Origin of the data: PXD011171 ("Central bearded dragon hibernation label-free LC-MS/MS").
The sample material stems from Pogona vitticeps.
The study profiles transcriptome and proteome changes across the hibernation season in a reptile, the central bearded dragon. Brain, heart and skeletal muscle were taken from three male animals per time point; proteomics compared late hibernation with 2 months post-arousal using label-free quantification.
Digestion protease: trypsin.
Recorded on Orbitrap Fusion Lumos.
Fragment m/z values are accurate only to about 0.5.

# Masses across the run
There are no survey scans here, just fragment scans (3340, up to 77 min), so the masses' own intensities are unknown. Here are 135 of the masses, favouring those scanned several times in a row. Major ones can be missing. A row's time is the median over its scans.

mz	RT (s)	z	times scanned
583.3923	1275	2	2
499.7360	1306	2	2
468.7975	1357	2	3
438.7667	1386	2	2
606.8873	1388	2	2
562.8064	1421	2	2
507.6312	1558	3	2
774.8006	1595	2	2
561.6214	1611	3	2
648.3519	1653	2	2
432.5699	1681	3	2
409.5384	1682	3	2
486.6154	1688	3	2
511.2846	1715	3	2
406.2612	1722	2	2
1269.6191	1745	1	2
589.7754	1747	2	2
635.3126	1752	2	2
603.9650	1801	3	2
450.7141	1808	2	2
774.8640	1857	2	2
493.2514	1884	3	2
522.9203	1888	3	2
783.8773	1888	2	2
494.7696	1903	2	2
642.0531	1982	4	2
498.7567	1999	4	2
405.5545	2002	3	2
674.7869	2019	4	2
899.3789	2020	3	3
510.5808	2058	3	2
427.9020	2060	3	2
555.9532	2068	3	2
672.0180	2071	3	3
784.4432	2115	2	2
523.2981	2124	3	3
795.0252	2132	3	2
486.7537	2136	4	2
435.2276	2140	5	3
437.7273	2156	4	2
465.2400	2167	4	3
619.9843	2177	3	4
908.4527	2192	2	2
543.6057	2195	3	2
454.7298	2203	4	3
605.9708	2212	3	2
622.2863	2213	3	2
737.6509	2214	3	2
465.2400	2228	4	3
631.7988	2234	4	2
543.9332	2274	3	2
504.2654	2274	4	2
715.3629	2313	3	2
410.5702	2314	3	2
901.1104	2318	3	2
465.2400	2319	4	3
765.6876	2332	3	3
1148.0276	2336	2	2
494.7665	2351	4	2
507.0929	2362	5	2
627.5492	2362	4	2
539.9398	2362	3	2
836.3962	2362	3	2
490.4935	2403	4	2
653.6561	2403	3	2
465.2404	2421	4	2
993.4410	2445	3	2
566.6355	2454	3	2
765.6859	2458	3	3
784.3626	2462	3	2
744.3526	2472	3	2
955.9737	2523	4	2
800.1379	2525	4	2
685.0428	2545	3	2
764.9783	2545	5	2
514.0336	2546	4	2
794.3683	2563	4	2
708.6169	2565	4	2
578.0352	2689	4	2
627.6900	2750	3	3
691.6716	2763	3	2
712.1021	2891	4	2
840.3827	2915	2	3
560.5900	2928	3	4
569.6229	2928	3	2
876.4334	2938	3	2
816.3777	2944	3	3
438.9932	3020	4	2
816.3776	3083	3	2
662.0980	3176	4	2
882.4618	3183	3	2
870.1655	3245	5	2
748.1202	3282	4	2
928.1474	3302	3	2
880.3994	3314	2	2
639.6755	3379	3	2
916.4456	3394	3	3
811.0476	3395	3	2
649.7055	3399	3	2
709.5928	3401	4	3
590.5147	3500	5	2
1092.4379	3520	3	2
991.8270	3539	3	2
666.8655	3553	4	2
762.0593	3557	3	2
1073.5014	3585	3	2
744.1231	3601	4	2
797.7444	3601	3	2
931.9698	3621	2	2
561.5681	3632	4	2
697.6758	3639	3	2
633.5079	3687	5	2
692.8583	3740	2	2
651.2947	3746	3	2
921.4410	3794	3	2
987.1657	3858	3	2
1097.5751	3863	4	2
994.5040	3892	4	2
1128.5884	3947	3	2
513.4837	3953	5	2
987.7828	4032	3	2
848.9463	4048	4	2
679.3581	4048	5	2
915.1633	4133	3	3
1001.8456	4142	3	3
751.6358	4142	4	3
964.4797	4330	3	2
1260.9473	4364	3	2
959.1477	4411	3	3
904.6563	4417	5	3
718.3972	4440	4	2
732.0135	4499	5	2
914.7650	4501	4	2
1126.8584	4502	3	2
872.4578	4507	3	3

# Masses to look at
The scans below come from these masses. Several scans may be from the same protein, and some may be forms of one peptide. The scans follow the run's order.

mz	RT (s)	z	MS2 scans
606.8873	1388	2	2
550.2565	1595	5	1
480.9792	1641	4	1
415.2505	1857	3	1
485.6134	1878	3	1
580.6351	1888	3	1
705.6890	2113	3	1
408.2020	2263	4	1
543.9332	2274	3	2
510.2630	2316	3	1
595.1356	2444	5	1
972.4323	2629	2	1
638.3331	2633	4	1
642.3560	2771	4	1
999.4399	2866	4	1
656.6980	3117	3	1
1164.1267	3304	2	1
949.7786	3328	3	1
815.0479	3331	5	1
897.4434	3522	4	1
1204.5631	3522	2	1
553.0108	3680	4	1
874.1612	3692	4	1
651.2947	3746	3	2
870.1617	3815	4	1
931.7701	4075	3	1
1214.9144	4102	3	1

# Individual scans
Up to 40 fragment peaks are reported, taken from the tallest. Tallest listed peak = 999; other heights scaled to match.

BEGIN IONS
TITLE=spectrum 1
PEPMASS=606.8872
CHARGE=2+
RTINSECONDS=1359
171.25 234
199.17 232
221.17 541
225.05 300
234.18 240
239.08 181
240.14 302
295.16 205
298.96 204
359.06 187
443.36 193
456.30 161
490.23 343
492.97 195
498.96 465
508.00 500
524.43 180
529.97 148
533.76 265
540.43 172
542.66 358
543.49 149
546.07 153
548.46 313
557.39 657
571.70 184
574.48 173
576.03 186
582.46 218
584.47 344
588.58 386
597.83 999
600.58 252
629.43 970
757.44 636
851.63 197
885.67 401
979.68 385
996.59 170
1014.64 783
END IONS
Ions assigned: y2 = 234.18 | y6 = 629.43 | y7 = 757.44 | y8 = 885.67 | y8^2 = 443.36 | y9 = 1014.64 | y9^2 = 508.00 | y10^2 = 557.39 | b2 = 199.17 | b4 = 456.30 | b5 = 584.47 | b8 = 851.63 | b9 = 979.68 | y9-H2O = 996.59 | a2 = 171.25 | precursor-H2O^2 = 597.83
ID: VVEKKPVAKSK (0.99)
Source protein: Histone H1.10 (H1-10, A0A6J0TZ25)

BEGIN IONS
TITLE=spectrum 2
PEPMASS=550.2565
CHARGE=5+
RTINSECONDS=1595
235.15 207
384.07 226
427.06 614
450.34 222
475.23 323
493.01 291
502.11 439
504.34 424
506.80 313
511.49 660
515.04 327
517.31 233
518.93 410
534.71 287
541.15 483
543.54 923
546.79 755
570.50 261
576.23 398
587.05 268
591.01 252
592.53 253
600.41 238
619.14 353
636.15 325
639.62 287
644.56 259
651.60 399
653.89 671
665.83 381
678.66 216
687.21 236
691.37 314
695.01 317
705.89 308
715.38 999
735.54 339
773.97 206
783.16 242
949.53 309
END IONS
Ions assigned: y6 = 715.38 | y8 = 949.53 | y10^2 = 592.53 | y13^2 = 735.54 | b9^2 = 511.49 | b14^2 = 783.16 | b18^3 = 678.66 | b14-H2O^2 = 773.97 | y5-H2O or b16^3 = 600.41 | precursor-H2O^5 = 546.79
ID: HHGDHSRGHQEAQSPHPHPVDQEK (0.90)
Source protein: Fetuin-B (FETUB, A0A6J0V010)

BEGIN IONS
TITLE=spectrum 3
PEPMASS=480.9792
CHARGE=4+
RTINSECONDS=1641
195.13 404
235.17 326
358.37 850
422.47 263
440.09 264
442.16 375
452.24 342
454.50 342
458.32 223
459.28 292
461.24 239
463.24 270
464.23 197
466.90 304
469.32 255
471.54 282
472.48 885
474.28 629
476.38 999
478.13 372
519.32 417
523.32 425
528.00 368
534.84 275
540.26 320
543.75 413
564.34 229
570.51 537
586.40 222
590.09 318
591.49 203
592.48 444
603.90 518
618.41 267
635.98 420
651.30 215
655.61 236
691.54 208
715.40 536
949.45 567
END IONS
Against scan 2, the neutral mass is about 826.36 Da lighter. The peaks in common include that scan's y6, y8 and y10^2.
Ions assigned: y4 = 519.32 | y5 = 618.41 | y6 = 715.40 | y6^2 = 358.37 | y8 = 949.45 | y9^2 = 543.75 | y10^2 = 592.48 | y11^2 = 635.98 | b2 = 195.13 | b4 = 452.24 | b5 = 523.32 | b6 = 651.30 | b11^2 = 603.90 | y9-H2O^2 = 534.84
ID: GHQEAQSPHPHPVDQEK (0.99)
Source protein: Fetuin-B (FETUB, A0A6J0V010)

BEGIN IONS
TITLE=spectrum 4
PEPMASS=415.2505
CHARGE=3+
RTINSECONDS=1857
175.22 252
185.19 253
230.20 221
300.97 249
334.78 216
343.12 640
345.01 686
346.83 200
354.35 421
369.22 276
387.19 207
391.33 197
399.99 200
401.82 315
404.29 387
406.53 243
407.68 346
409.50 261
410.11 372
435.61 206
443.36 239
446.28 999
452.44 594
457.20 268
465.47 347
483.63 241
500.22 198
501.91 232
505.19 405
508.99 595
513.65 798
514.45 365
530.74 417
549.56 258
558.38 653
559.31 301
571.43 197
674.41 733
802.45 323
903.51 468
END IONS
Ions assigned: y5 = 446.28 | y7 = 674.41 | y8 = 802.45 | y8^2 = 401.82 | y9 = 903.51 | y9^2 = 452.44 | y10^2 = 508.99 | y11^2 = 558.38 | b7^2 = 399.99 | b9^2 = 457.20 | b10^2 = 513.65 | y9-H2O^2 = 443.36 | b6^2 or b10^3 = 343.12 | b11^2 or y11-H2O^2 = 549.56 | precursor-H2O^3 = 409.50
ID: KVLTKDLGGNAK (0.99)
Source protein: Isocitrate dehydrogenase [NAD] subunit, mitochondrial (IDH3A, A0A6J0T351)

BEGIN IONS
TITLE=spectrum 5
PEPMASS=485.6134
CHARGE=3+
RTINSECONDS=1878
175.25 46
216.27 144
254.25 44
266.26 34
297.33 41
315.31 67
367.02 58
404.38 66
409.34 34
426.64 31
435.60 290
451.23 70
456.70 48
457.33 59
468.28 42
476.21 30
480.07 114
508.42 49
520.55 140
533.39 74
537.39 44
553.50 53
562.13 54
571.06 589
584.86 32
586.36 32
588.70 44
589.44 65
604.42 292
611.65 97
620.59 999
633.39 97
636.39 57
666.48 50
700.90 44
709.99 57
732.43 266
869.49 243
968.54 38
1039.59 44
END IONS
Ions assigned: y1 = 175.25 | y4 = 533.39 | y5 = 604.42 | y6 = 732.43 | y6^2 = 367.02 | y7 = 869.49 | y7^2 = 435.60 | y8 = 968.54 | y9 = 1039.59 | y9^2 = 520.55 | y10^2 = 571.06 | y11^2 = 620.59 | b2 = 216.27 | b3 = 315.31 | y11-H2O^2 = 611.65 | b3-H2O = 297.33 | precursor-H2O^3 = 480.07
ID: SKVTAVHKANIMR (0.99)
Source protein: Isocitrate dehydrogenase [NAD] subunit, mitochondrial (IDH3A, A0A6J0T351)

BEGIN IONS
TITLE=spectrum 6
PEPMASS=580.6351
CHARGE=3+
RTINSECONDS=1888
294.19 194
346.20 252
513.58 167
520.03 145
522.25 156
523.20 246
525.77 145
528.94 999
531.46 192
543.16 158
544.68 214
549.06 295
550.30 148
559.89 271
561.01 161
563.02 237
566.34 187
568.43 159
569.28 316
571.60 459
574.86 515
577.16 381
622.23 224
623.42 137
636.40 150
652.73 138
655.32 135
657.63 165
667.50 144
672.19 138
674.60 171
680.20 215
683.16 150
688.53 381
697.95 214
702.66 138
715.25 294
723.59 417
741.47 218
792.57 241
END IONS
Ions assigned: y3 = 346.20 | y10^2 = 559.89 | y13^2 = 688.53 | y15^2 = 792.57 | y15^3 = 528.94 | b3 = 294.19 | b7 = 622.23 | b11^2 = 513.58 | b14^2 = 697.95 | b8 or y14^2 = 723.59 | precursor-H2O^3 = 574.86
ID: GVHAAGETSSKIKQPTE (0.99)
Source protein: UPF0461 protein C5orf24 homolog (CUNH5orf24, A0A6J0TPC1)

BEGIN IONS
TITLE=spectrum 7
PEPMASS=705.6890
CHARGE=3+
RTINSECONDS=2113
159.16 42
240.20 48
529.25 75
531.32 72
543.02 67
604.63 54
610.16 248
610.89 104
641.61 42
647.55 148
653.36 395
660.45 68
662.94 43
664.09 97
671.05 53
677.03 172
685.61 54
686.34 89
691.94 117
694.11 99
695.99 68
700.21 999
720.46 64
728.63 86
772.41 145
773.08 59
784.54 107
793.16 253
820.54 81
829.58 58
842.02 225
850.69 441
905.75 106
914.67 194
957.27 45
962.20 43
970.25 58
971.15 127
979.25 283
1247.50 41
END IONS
Ions assigned: no ion series assigned
ID: none found

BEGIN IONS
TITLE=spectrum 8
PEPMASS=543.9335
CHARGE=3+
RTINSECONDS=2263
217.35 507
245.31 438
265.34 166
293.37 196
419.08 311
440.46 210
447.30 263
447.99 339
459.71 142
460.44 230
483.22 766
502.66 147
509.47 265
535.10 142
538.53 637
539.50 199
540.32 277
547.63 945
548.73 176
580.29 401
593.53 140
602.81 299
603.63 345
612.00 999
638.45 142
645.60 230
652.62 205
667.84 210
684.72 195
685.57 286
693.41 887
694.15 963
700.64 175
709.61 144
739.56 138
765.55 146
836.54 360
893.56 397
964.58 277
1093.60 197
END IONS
Ions assigned: y3 = 440.46 | y5 = 652.62 | y6 = 739.56 | y7 = 836.54 | y7^2 = 419.08 | y8 = 893.56 | y8^2 = 447.30 | y9 = 964.58 | y9^2 = 483.22 | y10 = 1093.60 | y10^2 = 547.63 | y11^2 = 612.00 | y12^2 = 693.41 | b2 = 245.31 | a2 = 217.35
ID: DEYEEAGPSIVHRK (0.99)
Source protein: a variant or close relative of Actin, alpha skeletal muscle (ACTA1, A0A6J0T852)

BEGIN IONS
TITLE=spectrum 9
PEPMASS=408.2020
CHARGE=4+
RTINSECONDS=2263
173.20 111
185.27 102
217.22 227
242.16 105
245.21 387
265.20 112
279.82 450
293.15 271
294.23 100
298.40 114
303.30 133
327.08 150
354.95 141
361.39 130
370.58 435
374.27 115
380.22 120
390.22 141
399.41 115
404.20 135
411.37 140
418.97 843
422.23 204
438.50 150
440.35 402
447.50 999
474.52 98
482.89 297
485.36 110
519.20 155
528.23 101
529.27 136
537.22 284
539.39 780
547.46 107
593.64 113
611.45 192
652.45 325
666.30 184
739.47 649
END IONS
Same neutral mass as scan 8, in a different charge state and at about the same time. Shared peaks include scan 8's b2, y3, y5, y6, y7^2, y8^2, y9^2 and y10^2.
Ions assigned: y2 = 303.30 | y3 = 440.35 | y4 = 539.39 | y5 = 652.45 | y6 = 739.47 | y6^2 = 370.58 | y7^2 = 418.97 | y7^3 = 279.82 | y8^2 = 447.50 | y9^2 = 482.89 | y10^2 = 547.46 | b2 = 245.21 | b4 = 537.22 | b5 = 666.30 | b3-H2O = 390.22 | b4-H2O = 519.20 | a2 = 217.22 | a3 = 380.22
ID: DEYEEAGPSIVHRK (0.99)
Source protein: a variant or close relative of Actin, alpha skeletal muscle (ACTA1, A0A6J0T852)

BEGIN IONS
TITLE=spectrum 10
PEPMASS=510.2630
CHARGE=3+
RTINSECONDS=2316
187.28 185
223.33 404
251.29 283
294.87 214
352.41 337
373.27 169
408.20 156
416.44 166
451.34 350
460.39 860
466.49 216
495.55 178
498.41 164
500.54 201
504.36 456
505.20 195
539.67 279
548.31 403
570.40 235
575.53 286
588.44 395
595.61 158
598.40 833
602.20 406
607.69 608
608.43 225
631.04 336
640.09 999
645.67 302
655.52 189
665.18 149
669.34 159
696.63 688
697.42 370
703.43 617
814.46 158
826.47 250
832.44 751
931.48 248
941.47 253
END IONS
Ions assigned: y3 = 373.27 | y3^2 = 187.28 | y4 = 460.39 | y5 = 588.44 | y5^2 = 294.87 | y6 = 703.43 | y6^2 = 352.41 | y7 = 832.44 | y8 = 931.48 | y8^2 = 466.49 | y9^2 = 539.67 | y10^2 = 575.53 | y11^2 = 640.09 | y12^2 = 696.63 | b2 = 251.29 | b4 = 451.34 | b5 = 598.40 | b7 = 826.47 | b8 = 941.47 | y7-H2O = 814.46 | a2 = 223.33 | precursor-H2O^3 = 504.36
ID: HIEAFVEDKSTPR (0.99)
Source protein: Angiotensinogen (AGT, A0ABM5FWP4)

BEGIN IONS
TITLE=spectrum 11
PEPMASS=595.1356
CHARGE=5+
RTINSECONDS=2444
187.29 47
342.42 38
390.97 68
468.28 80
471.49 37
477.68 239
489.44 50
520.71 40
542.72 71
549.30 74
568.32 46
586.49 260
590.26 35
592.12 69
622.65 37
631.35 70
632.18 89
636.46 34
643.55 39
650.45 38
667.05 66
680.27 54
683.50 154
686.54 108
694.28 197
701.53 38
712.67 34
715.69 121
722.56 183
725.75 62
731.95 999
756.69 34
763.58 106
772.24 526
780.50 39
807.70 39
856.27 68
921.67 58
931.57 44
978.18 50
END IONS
Ions assigned: y5 = 489.44 | y6 = 586.49 | y7 = 683.50 | y7^2 = 342.42 | y8 = 780.50 | y8^2 = 390.97 | y15^2 = 772.24 | y17^2 = 856.27 | b12^2 = 715.69
ID: GHRPHYKKQEPAPSLRPVLPPPSGGIR (0.90)
Source protein: Fibrinogen beta chain (FGB, A0A6J0SQ15)

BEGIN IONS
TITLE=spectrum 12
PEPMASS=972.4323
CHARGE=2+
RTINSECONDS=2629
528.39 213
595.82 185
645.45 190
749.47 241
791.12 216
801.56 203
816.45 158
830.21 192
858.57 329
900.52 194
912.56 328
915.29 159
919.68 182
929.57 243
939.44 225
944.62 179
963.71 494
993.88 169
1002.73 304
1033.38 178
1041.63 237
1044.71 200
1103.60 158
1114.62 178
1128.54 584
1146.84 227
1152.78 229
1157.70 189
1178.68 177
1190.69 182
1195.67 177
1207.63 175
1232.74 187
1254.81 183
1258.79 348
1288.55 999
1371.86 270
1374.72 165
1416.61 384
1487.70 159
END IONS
Ions assigned: y6 = 749.47 | y7 = 912.56 | y8 = 1041.63 | y9 = 1128.54 | y10 = 1288.55 | y11 = 1416.61 | y12 = 1487.70 | y13^2 = 801.56 | y14^2 = 830.21 | y15^2 = 858.57 | y16^2 = 915.29 | b6 = 528.39 | b8 = 816.45 | b11 = 1195.67 | b11-NH3 = 1178.68 | precursor-H2O^2 = 963.71
ID: DLGGNAKC[Carbamidomethyl]SEYTAEIC[Carbamidomethyl]R (0.99)
Source protein: Isocitrate dehydrogenase [NAD] subunit, mitochondrial (IDH3A, A0A6J0T351)

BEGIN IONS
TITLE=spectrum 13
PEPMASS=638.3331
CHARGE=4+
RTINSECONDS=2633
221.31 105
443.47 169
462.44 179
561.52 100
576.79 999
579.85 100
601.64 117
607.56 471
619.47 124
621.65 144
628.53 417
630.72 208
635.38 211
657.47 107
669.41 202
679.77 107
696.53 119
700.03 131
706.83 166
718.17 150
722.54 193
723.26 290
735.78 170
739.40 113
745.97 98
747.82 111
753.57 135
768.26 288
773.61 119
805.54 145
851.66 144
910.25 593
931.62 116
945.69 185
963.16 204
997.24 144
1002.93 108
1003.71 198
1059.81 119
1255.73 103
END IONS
Ions assigned: y7 = 805.54 | y11 = 1255.73 | y11^2 = 628.53 | y13^2 = 747.82 | y16^2 = 910.25 | y17^2 = 945.69 | y17^3 = 630.72 | y18^2 = 1002.93 | y18^3 = 669.41 | y19^2 = 1059.81 | y19^3 = 706.83 | y21^3 = 768.26 | y11-H2O^2 = 619.47 | b16-H2O^3 = 576.79 | b11^2 or y10^2 = 579.85
ID: FTPSLDAPVETHPPQKPEHPGLR (0.99)
Source protein: Fetuin-B (FETUB, A0A6J0V010)

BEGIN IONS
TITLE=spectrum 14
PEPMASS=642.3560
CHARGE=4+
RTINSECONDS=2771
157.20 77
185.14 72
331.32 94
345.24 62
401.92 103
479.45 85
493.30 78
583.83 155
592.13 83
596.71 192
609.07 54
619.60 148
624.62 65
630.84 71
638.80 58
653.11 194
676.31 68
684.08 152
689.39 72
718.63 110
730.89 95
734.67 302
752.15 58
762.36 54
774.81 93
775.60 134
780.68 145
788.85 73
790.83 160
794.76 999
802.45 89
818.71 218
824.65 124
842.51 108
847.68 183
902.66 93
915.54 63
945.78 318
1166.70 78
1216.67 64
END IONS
Ions assigned: y7 = 842.51 | y10 = 1166.70 | y10^2 = 583.83 | y11^2 = 619.60 | y12^2 = 684.08 | y13^2 = 734.67 | y14^2 = 790.83 | y15^2 = 847.68 | y17^2 = 945.78 | y17^3 = 630.84 | y21^3 = 794.76 | y22^3 = 818.71 | b2 = 185.14 | b11-H2O^2 = 592.13 | b17-H2O^2 = 902.66 | a2 = 157.20
ID: IAPEEHPVLLTEAPLNPKANREK (0.99)
Source protein: a variant or close relative of Actin, alpha skeletal muscle (ACTA1, A0A6J0T852)

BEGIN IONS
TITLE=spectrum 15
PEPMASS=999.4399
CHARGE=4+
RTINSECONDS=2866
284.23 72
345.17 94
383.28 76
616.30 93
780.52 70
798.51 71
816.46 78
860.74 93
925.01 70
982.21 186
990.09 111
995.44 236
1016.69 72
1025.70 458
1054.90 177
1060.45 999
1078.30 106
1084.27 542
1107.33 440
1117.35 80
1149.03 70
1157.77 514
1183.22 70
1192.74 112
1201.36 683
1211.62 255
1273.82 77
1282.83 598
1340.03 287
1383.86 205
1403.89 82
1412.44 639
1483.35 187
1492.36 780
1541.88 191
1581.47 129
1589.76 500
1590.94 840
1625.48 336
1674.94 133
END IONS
Ions assigned: y8 = 1060.45 | y12^2 = 780.52 | y13^2 = 860.74 | y14^2 = 925.01 | y15^2 = 982.21 | y16^2 = 1025.70 | y17^2 = 1107.33 | y18^2 = 1157.77 | y19^2 = 1201.36 | y20^2 = 1282.83 | y22^2 = 1383.86 | y23^2 = 1412.44 | y24^2 = 1492.36 | y25^2 = 1541.88 | y27^2 = 1625.48 | y27^3 = 1084.27 | y28^2 = 1674.94 | y28^3 = 1117.35 | b8 = 816.46 | y24-H2O^2 = 1483.35 | y26-H2O^2 = 1581.47 | y27-H2O^3 = 1078.30 | b3-H2O = 345.17 | b8-H2O = 798.51 | y26-H2O^3 or y26-NH3^3 = 1054.90 | b12-H2O or y31^3 = 1211.62 | y21^2 or b24^2 = 1340.03 | b25^2 or y23-NH3^2 = 1403.89
ID: TTC[Carbamidomethyl]PSVVAPVC[Carbamidomethyl]GSDYSTYSNEC[Carbamidomethyl]ELEKAQC[Carbamidomethyl]NQQRR (0.99)
Source protein: Agrin (AGRN, A0A6J0SNG6)

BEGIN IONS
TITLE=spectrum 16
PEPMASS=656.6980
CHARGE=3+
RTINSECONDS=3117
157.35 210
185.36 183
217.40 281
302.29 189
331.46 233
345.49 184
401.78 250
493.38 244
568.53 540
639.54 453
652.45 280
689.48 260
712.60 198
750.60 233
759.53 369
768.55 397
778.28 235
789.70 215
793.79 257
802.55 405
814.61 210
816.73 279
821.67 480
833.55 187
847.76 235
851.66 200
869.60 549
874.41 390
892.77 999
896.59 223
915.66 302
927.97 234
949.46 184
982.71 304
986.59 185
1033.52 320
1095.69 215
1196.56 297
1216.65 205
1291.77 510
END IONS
Ions assigned: y5 = 568.53 | y6 = 639.54 | y7 = 768.55 | y8 = 869.60 | y9 = 982.71 | y10 = 1095.69 | y12 = 1291.77 | y16^2 = 892.77 | y17^2 = 927.97 | b2 = 185.36 | b9 = 986.59 | y7-H2O = 750.60 | y8-H2O = 851.66 | a2 = 157.35
ID: IAPEEHPVLLTEAPLNPK (0.99)
Source protein: a variant or close relative of Actin, alpha skeletal muscle (ACTA1, A0A6J0T852)

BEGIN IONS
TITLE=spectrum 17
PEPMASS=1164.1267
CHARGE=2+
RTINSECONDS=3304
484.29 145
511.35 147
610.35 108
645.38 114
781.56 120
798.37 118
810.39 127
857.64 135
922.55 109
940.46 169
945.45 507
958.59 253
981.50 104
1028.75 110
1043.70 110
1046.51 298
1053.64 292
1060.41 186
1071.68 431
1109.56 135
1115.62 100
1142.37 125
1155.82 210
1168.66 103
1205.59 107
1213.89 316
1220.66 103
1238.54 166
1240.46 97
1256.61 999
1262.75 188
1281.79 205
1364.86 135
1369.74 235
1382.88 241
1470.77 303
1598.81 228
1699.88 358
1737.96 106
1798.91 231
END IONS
Ions assigned: y7 = 945.45 | y8 = 1046.51 | y10 = 1256.61 | y11 = 1369.74 | y12 = 1470.77 | y13 = 1598.81 | y14 = 1699.88 | y15 = 1798.91 | y18^2 = 1028.75 | b9 = 857.64 | b10 = 958.59 | b11 = 1071.68 | b12 = 1168.66 | b13 = 1281.79 | b14 = 1382.88 | b17 = 1737.96 | y10-H2O = 1238.54 | b6-H2O = 511.35 | b7-H2O = 610.35 | b11-H2O = 1053.64 | b14-H2O = 1364.86 | a11 = 1043.70
ID: TIGTGVVTKTLPITPEEQWKE (0.99)
Source protein: Elongation factor Tu (TUFM, A0ABM5GSM8)

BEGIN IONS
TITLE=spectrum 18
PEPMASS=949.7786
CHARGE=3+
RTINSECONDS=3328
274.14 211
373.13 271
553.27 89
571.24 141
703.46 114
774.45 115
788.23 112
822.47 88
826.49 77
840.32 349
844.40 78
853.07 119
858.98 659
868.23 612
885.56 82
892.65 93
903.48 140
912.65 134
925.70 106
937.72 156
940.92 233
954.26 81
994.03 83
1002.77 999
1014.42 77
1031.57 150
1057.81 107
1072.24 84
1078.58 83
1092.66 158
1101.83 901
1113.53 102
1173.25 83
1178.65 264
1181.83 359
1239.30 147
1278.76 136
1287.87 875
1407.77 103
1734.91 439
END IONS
Ions assigned: y7 = 703.46 | y8 = 774.45 | y9 = 903.48 | y10 = 1031.57 | y11 = 1178.65 | y13 = 1407.77 | y16 = 1734.91 | y16^2 = 868.23 | y17^2 = 925.70 | y18^2 = 954.26 | y19^2 = 1002.77 | y21^2 = 1101.83 | y22^2 = 1181.83 | y22^3 = 788.23 | y23^2 = 1239.30 | y24^2 = 1287.87 | b2 = 274.14 | b7 = 844.40 | b10 = 1113.53 | y9-H2O = 885.56 | y10-NH3 = 1014.42 | y21-H2O^2 = 1092.66 | y24-H2O^2 = 1278.76 | y24-H2O^3 or y24-NH3^3 = 853.07 | y24^3 or y16-H2O^2 = 858.98
ID: LC[Carbamidomethyl]PDC[Carbamidomethyl]PTPGDPTETKFQEAAAETLAK (0.99)
Source protein: Fetuin-B (FETUB, A0A6J0V010)

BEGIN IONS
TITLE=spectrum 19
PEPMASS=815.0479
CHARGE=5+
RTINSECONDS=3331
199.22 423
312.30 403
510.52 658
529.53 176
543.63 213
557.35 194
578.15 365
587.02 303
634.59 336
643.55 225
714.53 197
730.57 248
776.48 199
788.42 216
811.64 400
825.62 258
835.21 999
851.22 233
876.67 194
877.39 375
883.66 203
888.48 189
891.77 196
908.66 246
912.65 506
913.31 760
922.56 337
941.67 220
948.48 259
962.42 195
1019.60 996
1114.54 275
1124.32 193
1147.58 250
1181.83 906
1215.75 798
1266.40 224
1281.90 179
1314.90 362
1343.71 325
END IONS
Ions assigned: y7 = 825.62 | y8 = 922.56 | y9 = 1019.60 | y9^2 = 510.52 | y11 = 1215.75 | y12 = 1343.71 | y16^2 = 883.66 | y22^2 = 1181.83 | y22^3 = 788.42 | y24^2 = 1281.90 | b2 = 199.22 | b3 = 312.30 | b11^2 = 587.02 | y21-H2O^2 = 1124.32 | a9 = 908.66 | precursor-H2O^5 = 811.64
ID: VVILPPSTEHVSLHSLPEIGAEHLDGKPVPPPQVQEPK (0.90)
Source protein: Fetuin-B (FETUB, A0A6J0V010)

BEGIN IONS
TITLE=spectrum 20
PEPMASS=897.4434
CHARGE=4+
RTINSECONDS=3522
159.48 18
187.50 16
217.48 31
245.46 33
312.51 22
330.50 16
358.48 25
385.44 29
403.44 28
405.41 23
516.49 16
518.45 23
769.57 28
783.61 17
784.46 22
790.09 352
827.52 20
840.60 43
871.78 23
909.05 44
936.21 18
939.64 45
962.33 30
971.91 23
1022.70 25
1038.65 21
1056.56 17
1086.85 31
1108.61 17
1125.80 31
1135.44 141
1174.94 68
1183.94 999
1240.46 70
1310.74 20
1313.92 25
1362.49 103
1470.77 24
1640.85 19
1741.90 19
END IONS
Ions assigned: y2 = 312.51 | y6 = 769.57 | y7 = 840.60 | y8 = 939.64 | y9 = 1038.65 | y10 = 1125.80 | y13 = 1470.77 | y16^2 = 871.78 | y18^2 = 971.91 | y20^2 = 1086.85 | y21^2 = 1135.44 | y22^2 = 1183.94 | y23^2 = 1240.46 | y24^2 = 1313.92 | y25^2 = 1362.49 | b4 = 403.44 | b5 = 516.49 | b10 = 1108.61 | y22-H2O^2 = 1174.94
ID: SVSEISTC[Carbamidomethyl]PFLPPETAETGLC[Carbamidomethyl]KGSVVASQIEHR (0.99)
Source protein: Fetuin-B (FETUB, A0A6J0V010)

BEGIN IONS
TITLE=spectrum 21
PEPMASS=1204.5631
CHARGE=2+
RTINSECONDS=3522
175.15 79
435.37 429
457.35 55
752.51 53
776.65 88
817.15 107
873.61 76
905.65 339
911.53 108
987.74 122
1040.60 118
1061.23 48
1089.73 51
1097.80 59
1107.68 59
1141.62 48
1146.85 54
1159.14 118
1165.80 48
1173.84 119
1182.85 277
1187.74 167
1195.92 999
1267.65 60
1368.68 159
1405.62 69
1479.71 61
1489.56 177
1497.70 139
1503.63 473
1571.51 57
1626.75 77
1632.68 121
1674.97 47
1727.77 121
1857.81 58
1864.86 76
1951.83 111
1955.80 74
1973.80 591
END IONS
Ions assigned: y1 = 175.15 | y3 = 435.37 | y6 = 776.65 | y7 = 905.65 | y9 = 1107.68 | y10 = 1267.65 | y11 = 1368.68 | y12 = 1497.70 | y13 = 1626.75 | y14 = 1727.77 | y15 = 1864.86 | y16 = 1951.83 | b4 = 457.35 | b8 = 911.53 | b9 = 1040.60 | b10 = 1141.62 | b13 = 1503.63 | b13^2 = 752.51 | b14 = 1632.68 | b14^2 = 817.15 | b15^2 = 873.61 | b17 = 1973.80 | b17^2 = 987.74 | b18^2 = 1061.23 | y12-H2O = 1479.71 | b17-H2O = 1955.80 | precursor-H2O^2 = 1195.92
ID: VNSRSHTEETC[Carbamidomethyl]SDELIDFLR (0.99)
Source protein: Cytochrome b-c1 complex subunit 6 (UQCRH, A0ABM5G7Q4)

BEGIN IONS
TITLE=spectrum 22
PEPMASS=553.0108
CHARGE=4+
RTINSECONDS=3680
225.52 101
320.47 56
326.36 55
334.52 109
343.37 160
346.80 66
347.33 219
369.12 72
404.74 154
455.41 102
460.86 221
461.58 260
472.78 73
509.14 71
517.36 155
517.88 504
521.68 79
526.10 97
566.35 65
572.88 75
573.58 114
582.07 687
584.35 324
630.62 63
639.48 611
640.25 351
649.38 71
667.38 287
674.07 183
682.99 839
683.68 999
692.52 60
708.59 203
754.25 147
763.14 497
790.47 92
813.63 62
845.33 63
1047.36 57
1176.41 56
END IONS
Ions assigned: y5 = 692.52 | y5^2 = 346.80 | y7^2 = 460.86 | y8^2 = 517.36 | y9^2 = 582.07 | y10^2 = 639.48 | y11^2 = 682.99 | y12^2 = 763.14 | y13^2 = 813.63 | b3 = 326.36 | b4 = 455.41 | b5 = 584.35 | b6^2 = 343.37 | b7 = 845.33 | b9 = 1047.36 | b10 = 1176.41 | y6-NH3 = 790.47 | y10-H2O^2 = 630.62 | y11-H2O^2 = 674.07 | y12-H2O^2 = 754.25 | b5-H2O = 566.35 | b6-H2O = 667.38 | b6-H2O^2 = 334.52
ID: SHTEETC[Carbamidomethyl]SDELIDFLRTR (0.99)
Source protein: Cytochrome b-c1 complex subunit 6 (UQCRH, A0ABM5G7Q4)

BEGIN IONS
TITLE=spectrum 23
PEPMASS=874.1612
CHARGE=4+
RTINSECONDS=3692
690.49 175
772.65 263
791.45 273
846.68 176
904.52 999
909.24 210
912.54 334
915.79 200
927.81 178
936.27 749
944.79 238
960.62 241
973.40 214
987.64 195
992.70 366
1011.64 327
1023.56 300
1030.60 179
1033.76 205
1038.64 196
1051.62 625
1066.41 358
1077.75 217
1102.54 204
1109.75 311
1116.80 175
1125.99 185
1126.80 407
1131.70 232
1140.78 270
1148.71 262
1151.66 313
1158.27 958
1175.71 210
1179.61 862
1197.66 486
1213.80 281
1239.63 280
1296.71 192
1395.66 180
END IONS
Ions assigned: y8 = 973.40 | y9 = 1102.54 | y10 = 1239.63 | y12 = 1395.66 | y17^2 = 936.27 | y18^2 = 992.70 | y19^2 = 1066.41 | y20^2 = 1109.75 | y21^2 = 1158.27 | y21^3 = 772.65 | b5 = 690.49 | b6 = 791.45 | b7 = 904.52 | b8 = 1051.62 | b9 = 1179.61
ID: FRC[Carbamidomethyl]PETLFQPSFIGMESAGVHETTYNSIM[Oxidation]K (0.85)
Source protein: a variant or close relative of Actin, alpha skeletal muscle (ACTA1, A0A6J0T852)

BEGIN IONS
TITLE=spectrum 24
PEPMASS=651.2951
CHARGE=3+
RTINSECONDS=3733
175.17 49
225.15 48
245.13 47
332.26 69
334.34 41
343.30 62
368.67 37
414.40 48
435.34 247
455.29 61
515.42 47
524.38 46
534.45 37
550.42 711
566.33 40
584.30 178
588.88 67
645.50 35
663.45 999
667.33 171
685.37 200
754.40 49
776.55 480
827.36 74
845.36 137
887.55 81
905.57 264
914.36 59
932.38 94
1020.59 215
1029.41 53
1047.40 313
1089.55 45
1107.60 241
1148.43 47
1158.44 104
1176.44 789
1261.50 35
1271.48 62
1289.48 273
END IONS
Compared with scan 22, this peptide measures about 257.15 Da lighter. The peaks in common include scan 22's b4, b5, b6^2, b7, b9 and b10. Moved by the same mass, divided by the ion's charge: scan 22's y5 to 435.34 (y3 here), y7^2 to 332.26 (y5^2 here).
Ions assigned: y1 = 175.17 | y3 = 435.34 | y4 = 550.42 | y5 = 663.45 | y5^2 = 332.26 | y6 = 776.55 | y7 = 905.57 | y8 = 1020.59 | y9 = 1107.60 | b2 = 225.15 | b4 = 455.29 | b5 = 584.30 | b6 = 685.37 | b6^2 = 343.30 | b7 = 845.36 | b8 = 932.38 | b9 = 1047.40 | b9^2 = 524.38 | b10 = 1176.44 | b10^2 = 588.88 | b11 = 1289.48 | y7-H2O = 887.55 | y9-H2O = 1089.55 | b5-H2O = 566.33 | b6-H2O = 667.33 | b7-H2O = 827.36 | b8-H2O = 914.36 | b9-H2O = 1029.41 | b9-H2O^2 = 515.42 | b10-H2O = 1158.44 | b11-H2O = 1271.48
ID: SHTEETC[Carbamidomethyl]SDELIDFLR (0.98)
Source protein: Cytochrome b-c1 complex subunit 6 (UQCRH, A0ABM5G7Q4)

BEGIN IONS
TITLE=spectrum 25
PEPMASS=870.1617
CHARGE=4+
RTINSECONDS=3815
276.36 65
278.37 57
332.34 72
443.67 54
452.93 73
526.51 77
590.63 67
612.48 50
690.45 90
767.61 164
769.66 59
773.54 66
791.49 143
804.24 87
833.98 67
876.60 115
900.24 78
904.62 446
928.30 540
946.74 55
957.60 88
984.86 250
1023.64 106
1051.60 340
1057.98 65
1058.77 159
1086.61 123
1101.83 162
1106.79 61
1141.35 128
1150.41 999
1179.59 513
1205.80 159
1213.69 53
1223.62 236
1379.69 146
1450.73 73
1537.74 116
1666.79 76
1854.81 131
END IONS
Against scan 23, this peptide measures about 16.00 Da lighter. The peaks in common include that scan's b5, b6, b7, b8 and b9. Moved by the same mass, divided by the ion's charge: scan 23's y8 to 957.60, y9 to 1086.61, y10 to 1223.62, y12 to 1379.69, y17^2 to 928.30.
Ions assigned: y2 = 278.37 | y8 = 957.60 | y9 = 1086.61 | y10 = 1223.62 | y10^2 = 612.48 | y12 = 1379.69 | y13 = 1450.73 | y14 = 1537.74 | y14^2 = 769.66 | y15 = 1666.79 | y15^2 = 833.98 | y17 = 1854.81 | y17^2 = 928.30 | y18^2 = 984.86 | y19^2 = 1057.98 | y20^2 = 1101.83 | y21^2 = 1150.41 | b5 = 690.45 | b6 = 791.49 | b7 = 904.62 | b7^2 = 452.93 | b8 = 1051.60 | b8^2 = 526.51 | b9 = 1179.59 | b9^2 = 590.63 | y21-H2O^2 = 1141.35 | b6-H2O = 773.54 | a2 = 276.36 | a7 = 876.60 | a8 = 1023.64
ID: FRC[Carbamidomethyl]PETLFQPSFIGMESAGVHETTYNSIMK (0.99)
Source protein: a variant or close relative of Actin, alpha skeletal muscle (ACTA1, A0A6J0T852)

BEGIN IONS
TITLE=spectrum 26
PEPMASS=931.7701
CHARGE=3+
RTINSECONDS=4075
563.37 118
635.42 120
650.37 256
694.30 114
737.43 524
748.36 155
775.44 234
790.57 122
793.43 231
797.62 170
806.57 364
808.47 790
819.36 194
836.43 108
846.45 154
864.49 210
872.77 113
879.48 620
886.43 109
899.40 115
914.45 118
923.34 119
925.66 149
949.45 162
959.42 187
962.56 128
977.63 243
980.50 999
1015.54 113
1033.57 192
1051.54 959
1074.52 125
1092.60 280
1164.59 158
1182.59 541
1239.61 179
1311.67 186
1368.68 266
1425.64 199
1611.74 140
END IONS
Ions assigned: y5 = 563.37 | y6 = 650.37 | y7 = 737.43 | y8 = 808.47 | y9 = 879.48 | y10 = 980.50 | y11 = 1051.54 | y12 = 1182.59 | y13 = 1311.67 | y14 = 1425.64 | b5 = 694.30 | b6 = 793.43 | b7 = 864.49 | b8 = 977.63 | b9 = 1092.60 | b10 = 1239.61 | b11 = 1368.68 | b13 = 1611.74 | b13^2 = 806.57 | y10-H2O = 962.56 | y11-H2O = 1033.57 | y12-H2O = 1164.59 | b6-H2O = 775.44 | b7-H2O = 846.45 | b9-H2O = 1074.52 | b13-H2O^2 = 797.62 | a7 = 836.43
ID: EKLC[Carbamidomethyl]YVALDFENEMATAASSSSLEK (0.90) or EKLC[Carbamidomethyl]YVALDFDQEMATAASSSSLEK (0.10)
More than one sequence is compatible with the scan.
Source protein: Actin, alpha skeletal muscle (ACTA1, A0A6J0T852)

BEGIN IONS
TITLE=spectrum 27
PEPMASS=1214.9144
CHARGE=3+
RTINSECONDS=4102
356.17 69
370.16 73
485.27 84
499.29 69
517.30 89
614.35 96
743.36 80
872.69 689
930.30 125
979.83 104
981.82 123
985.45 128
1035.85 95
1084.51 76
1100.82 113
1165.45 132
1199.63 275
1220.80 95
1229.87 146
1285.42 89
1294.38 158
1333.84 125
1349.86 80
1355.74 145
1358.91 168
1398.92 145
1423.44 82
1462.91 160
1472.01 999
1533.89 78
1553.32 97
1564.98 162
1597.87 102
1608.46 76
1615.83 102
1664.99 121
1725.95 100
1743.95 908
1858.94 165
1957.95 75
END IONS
Ions assigned: y4 = 517.30 | y10 = 1333.84 | y12 = 1533.89 | y14 = 1743.95 | y14^2 = 872.69 | y15 = 1858.94 | y15^2 = 930.30 | y16 = 1957.95 | y16^2 = 979.83 | y17^2 = 1035.85 | y18^2 = 1100.82 | y19^2 = 1165.45 | y20^2 = 1229.87 | y21^2 = 1294.38 | y22^2 = 1358.91 | y23^2 = 1423.44 | y24^2 = 1472.01 | y24^3 = 981.82 | y26^2 = 1564.98 | y27^2 = 1608.46 | y4-H2O = 499.29 | y14-H2O = 1725.95 | y21-H2O^2 = 1285.42 | y22-H2O^2 = 1349.86 | y24-H2O^2 = 1462.91 | y9 or y20-H2O^2 = 1220.80
ID: ALEGGSGEPEEEEEELVDPLTVIREEC[Carbamidomethyl]EKLEK (0.99)
Source protein: Cytochrome b-c1 complex subunit 6 (UQCRH, A0ABM5G7Q4)

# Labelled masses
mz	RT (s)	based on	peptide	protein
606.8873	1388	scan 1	VVEKKPVAKSK	H1-10
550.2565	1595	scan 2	HHGDHSRGHQEAQSPHPHPVDQEK	FETUB
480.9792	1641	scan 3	GHQEAQSPHPHPVDQEK	FETUB
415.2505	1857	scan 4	KVLTKDLGGNAK	IDH3A
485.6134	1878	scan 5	SKVTAVHKANIMR	IDH3A
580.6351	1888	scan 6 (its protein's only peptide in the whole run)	GVHAAGETSSKIKQPTE	CUNH5orf24 (rests on one peptide)
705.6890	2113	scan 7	unknown	-
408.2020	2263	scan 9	DEYEEAGPSIVHRK	a variant or close relative of ACTA1
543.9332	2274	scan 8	DEYEEAGPSIVHRK	a variant or close relative of ACTA1
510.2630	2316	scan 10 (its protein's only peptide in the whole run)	HIEAFVEDKSTPR	AGT (rests on one peptide)
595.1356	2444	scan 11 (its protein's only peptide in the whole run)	GHRPHYKKQEPAPSLRPVLPPPSGGIR	FGB (rests on one peptide)
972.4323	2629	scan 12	DLGGNAKC[Carbamidomethyl]SEYTAEIC[Carbamidomethyl]R	IDH3A
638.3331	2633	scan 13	FTPSLDAPVETHPPQKPEHPGLR	FETUB
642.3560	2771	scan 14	IAPEEHPVLLTEAPLNPKANREK	a variant or close relative of ACTA1
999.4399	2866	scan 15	TTC[Carbamidomethyl]PSVVAPVC[Carbamidomethyl]GSDYSTYSNEC[Carbamidomethyl]ELEKAQC[Carbamidomethyl]NQQRR	AGRN
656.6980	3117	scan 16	IAPEEHPVLLTEAPLNPK	a variant or close relative of ACTA1
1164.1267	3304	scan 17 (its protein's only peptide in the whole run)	TIGTGVVTKTLPITPEEQWKE	TUFM (rests on one peptide)
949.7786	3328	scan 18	LC[Carbamidomethyl]PDC[Carbamidomethyl]PTPGDPTETKFQEAAAETLAK	FETUB
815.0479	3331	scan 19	VVILPPSTEHVSLHSLPEIGAEHLDGKPVPPPQVQEPK	FETUB
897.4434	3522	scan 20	SVSEISTC[Carbamidomethyl]PFLPPETAETGLC[Carbamidomethyl]KGSVVASQIEHR	FETUB
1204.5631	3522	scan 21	VNSRSHTEETC[Carbamidomethyl]SDELIDFLR	UQCRH
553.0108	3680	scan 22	SHTEETC[Carbamidomethyl]SDELIDFLRTR	UQCRH
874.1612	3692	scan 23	FRC[Carbamidomethyl]PETLFQPSFIGMESAGVHETTYNSIM[Oxidation]K	a variant or close relative of ACTA1
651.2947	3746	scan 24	SHTEETC[Carbamidomethyl]SDELIDFLR	UQCRH
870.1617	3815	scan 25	FRC[Carbamidomethyl]PETLFQPSFIGMESAGVHETTYNSIMK	a variant or close relative of ACTA1
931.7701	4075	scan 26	EKLC[Carbamidomethyl]YVALDFENEMATAASSSSLEK	ACTA1
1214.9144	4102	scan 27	ALEGGSGEPEEEEEELVDPLTVIREEC[Carbamidomethyl]EKLEK	UQCRH

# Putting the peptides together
- Scans 2, 3, 13, 18, 19 and 20: 6 peptides of Fetuin-B (FETUB, A0A6J0V010). These scans cover residues 148-173, 218-250, 321-344 and 349-409 of its 476 residues.
- Scans 4, 5 and 12: 3 peptides of Isocitrate dehydrogenase [NAD] subunit, mitochondrial (IDH3A, A0A6J0T351). These scans cover residues 192-204 and 338-359 of its 365 residues.
- Scans 8, 9, 14, 16, 23, 25 and 26: 5 peptides of Actin, alpha skeletal muscle (ACTA1, A0A6J0T852) or of its close relatives.
- Scans 21, 22, 24 and 27: 4 peptides of Cytochrome b-c1 complex subunit 6 (UQCRH, A0ABM5G7Q4). These scans cover residues 8-39 and 54-75 of its 88 residues.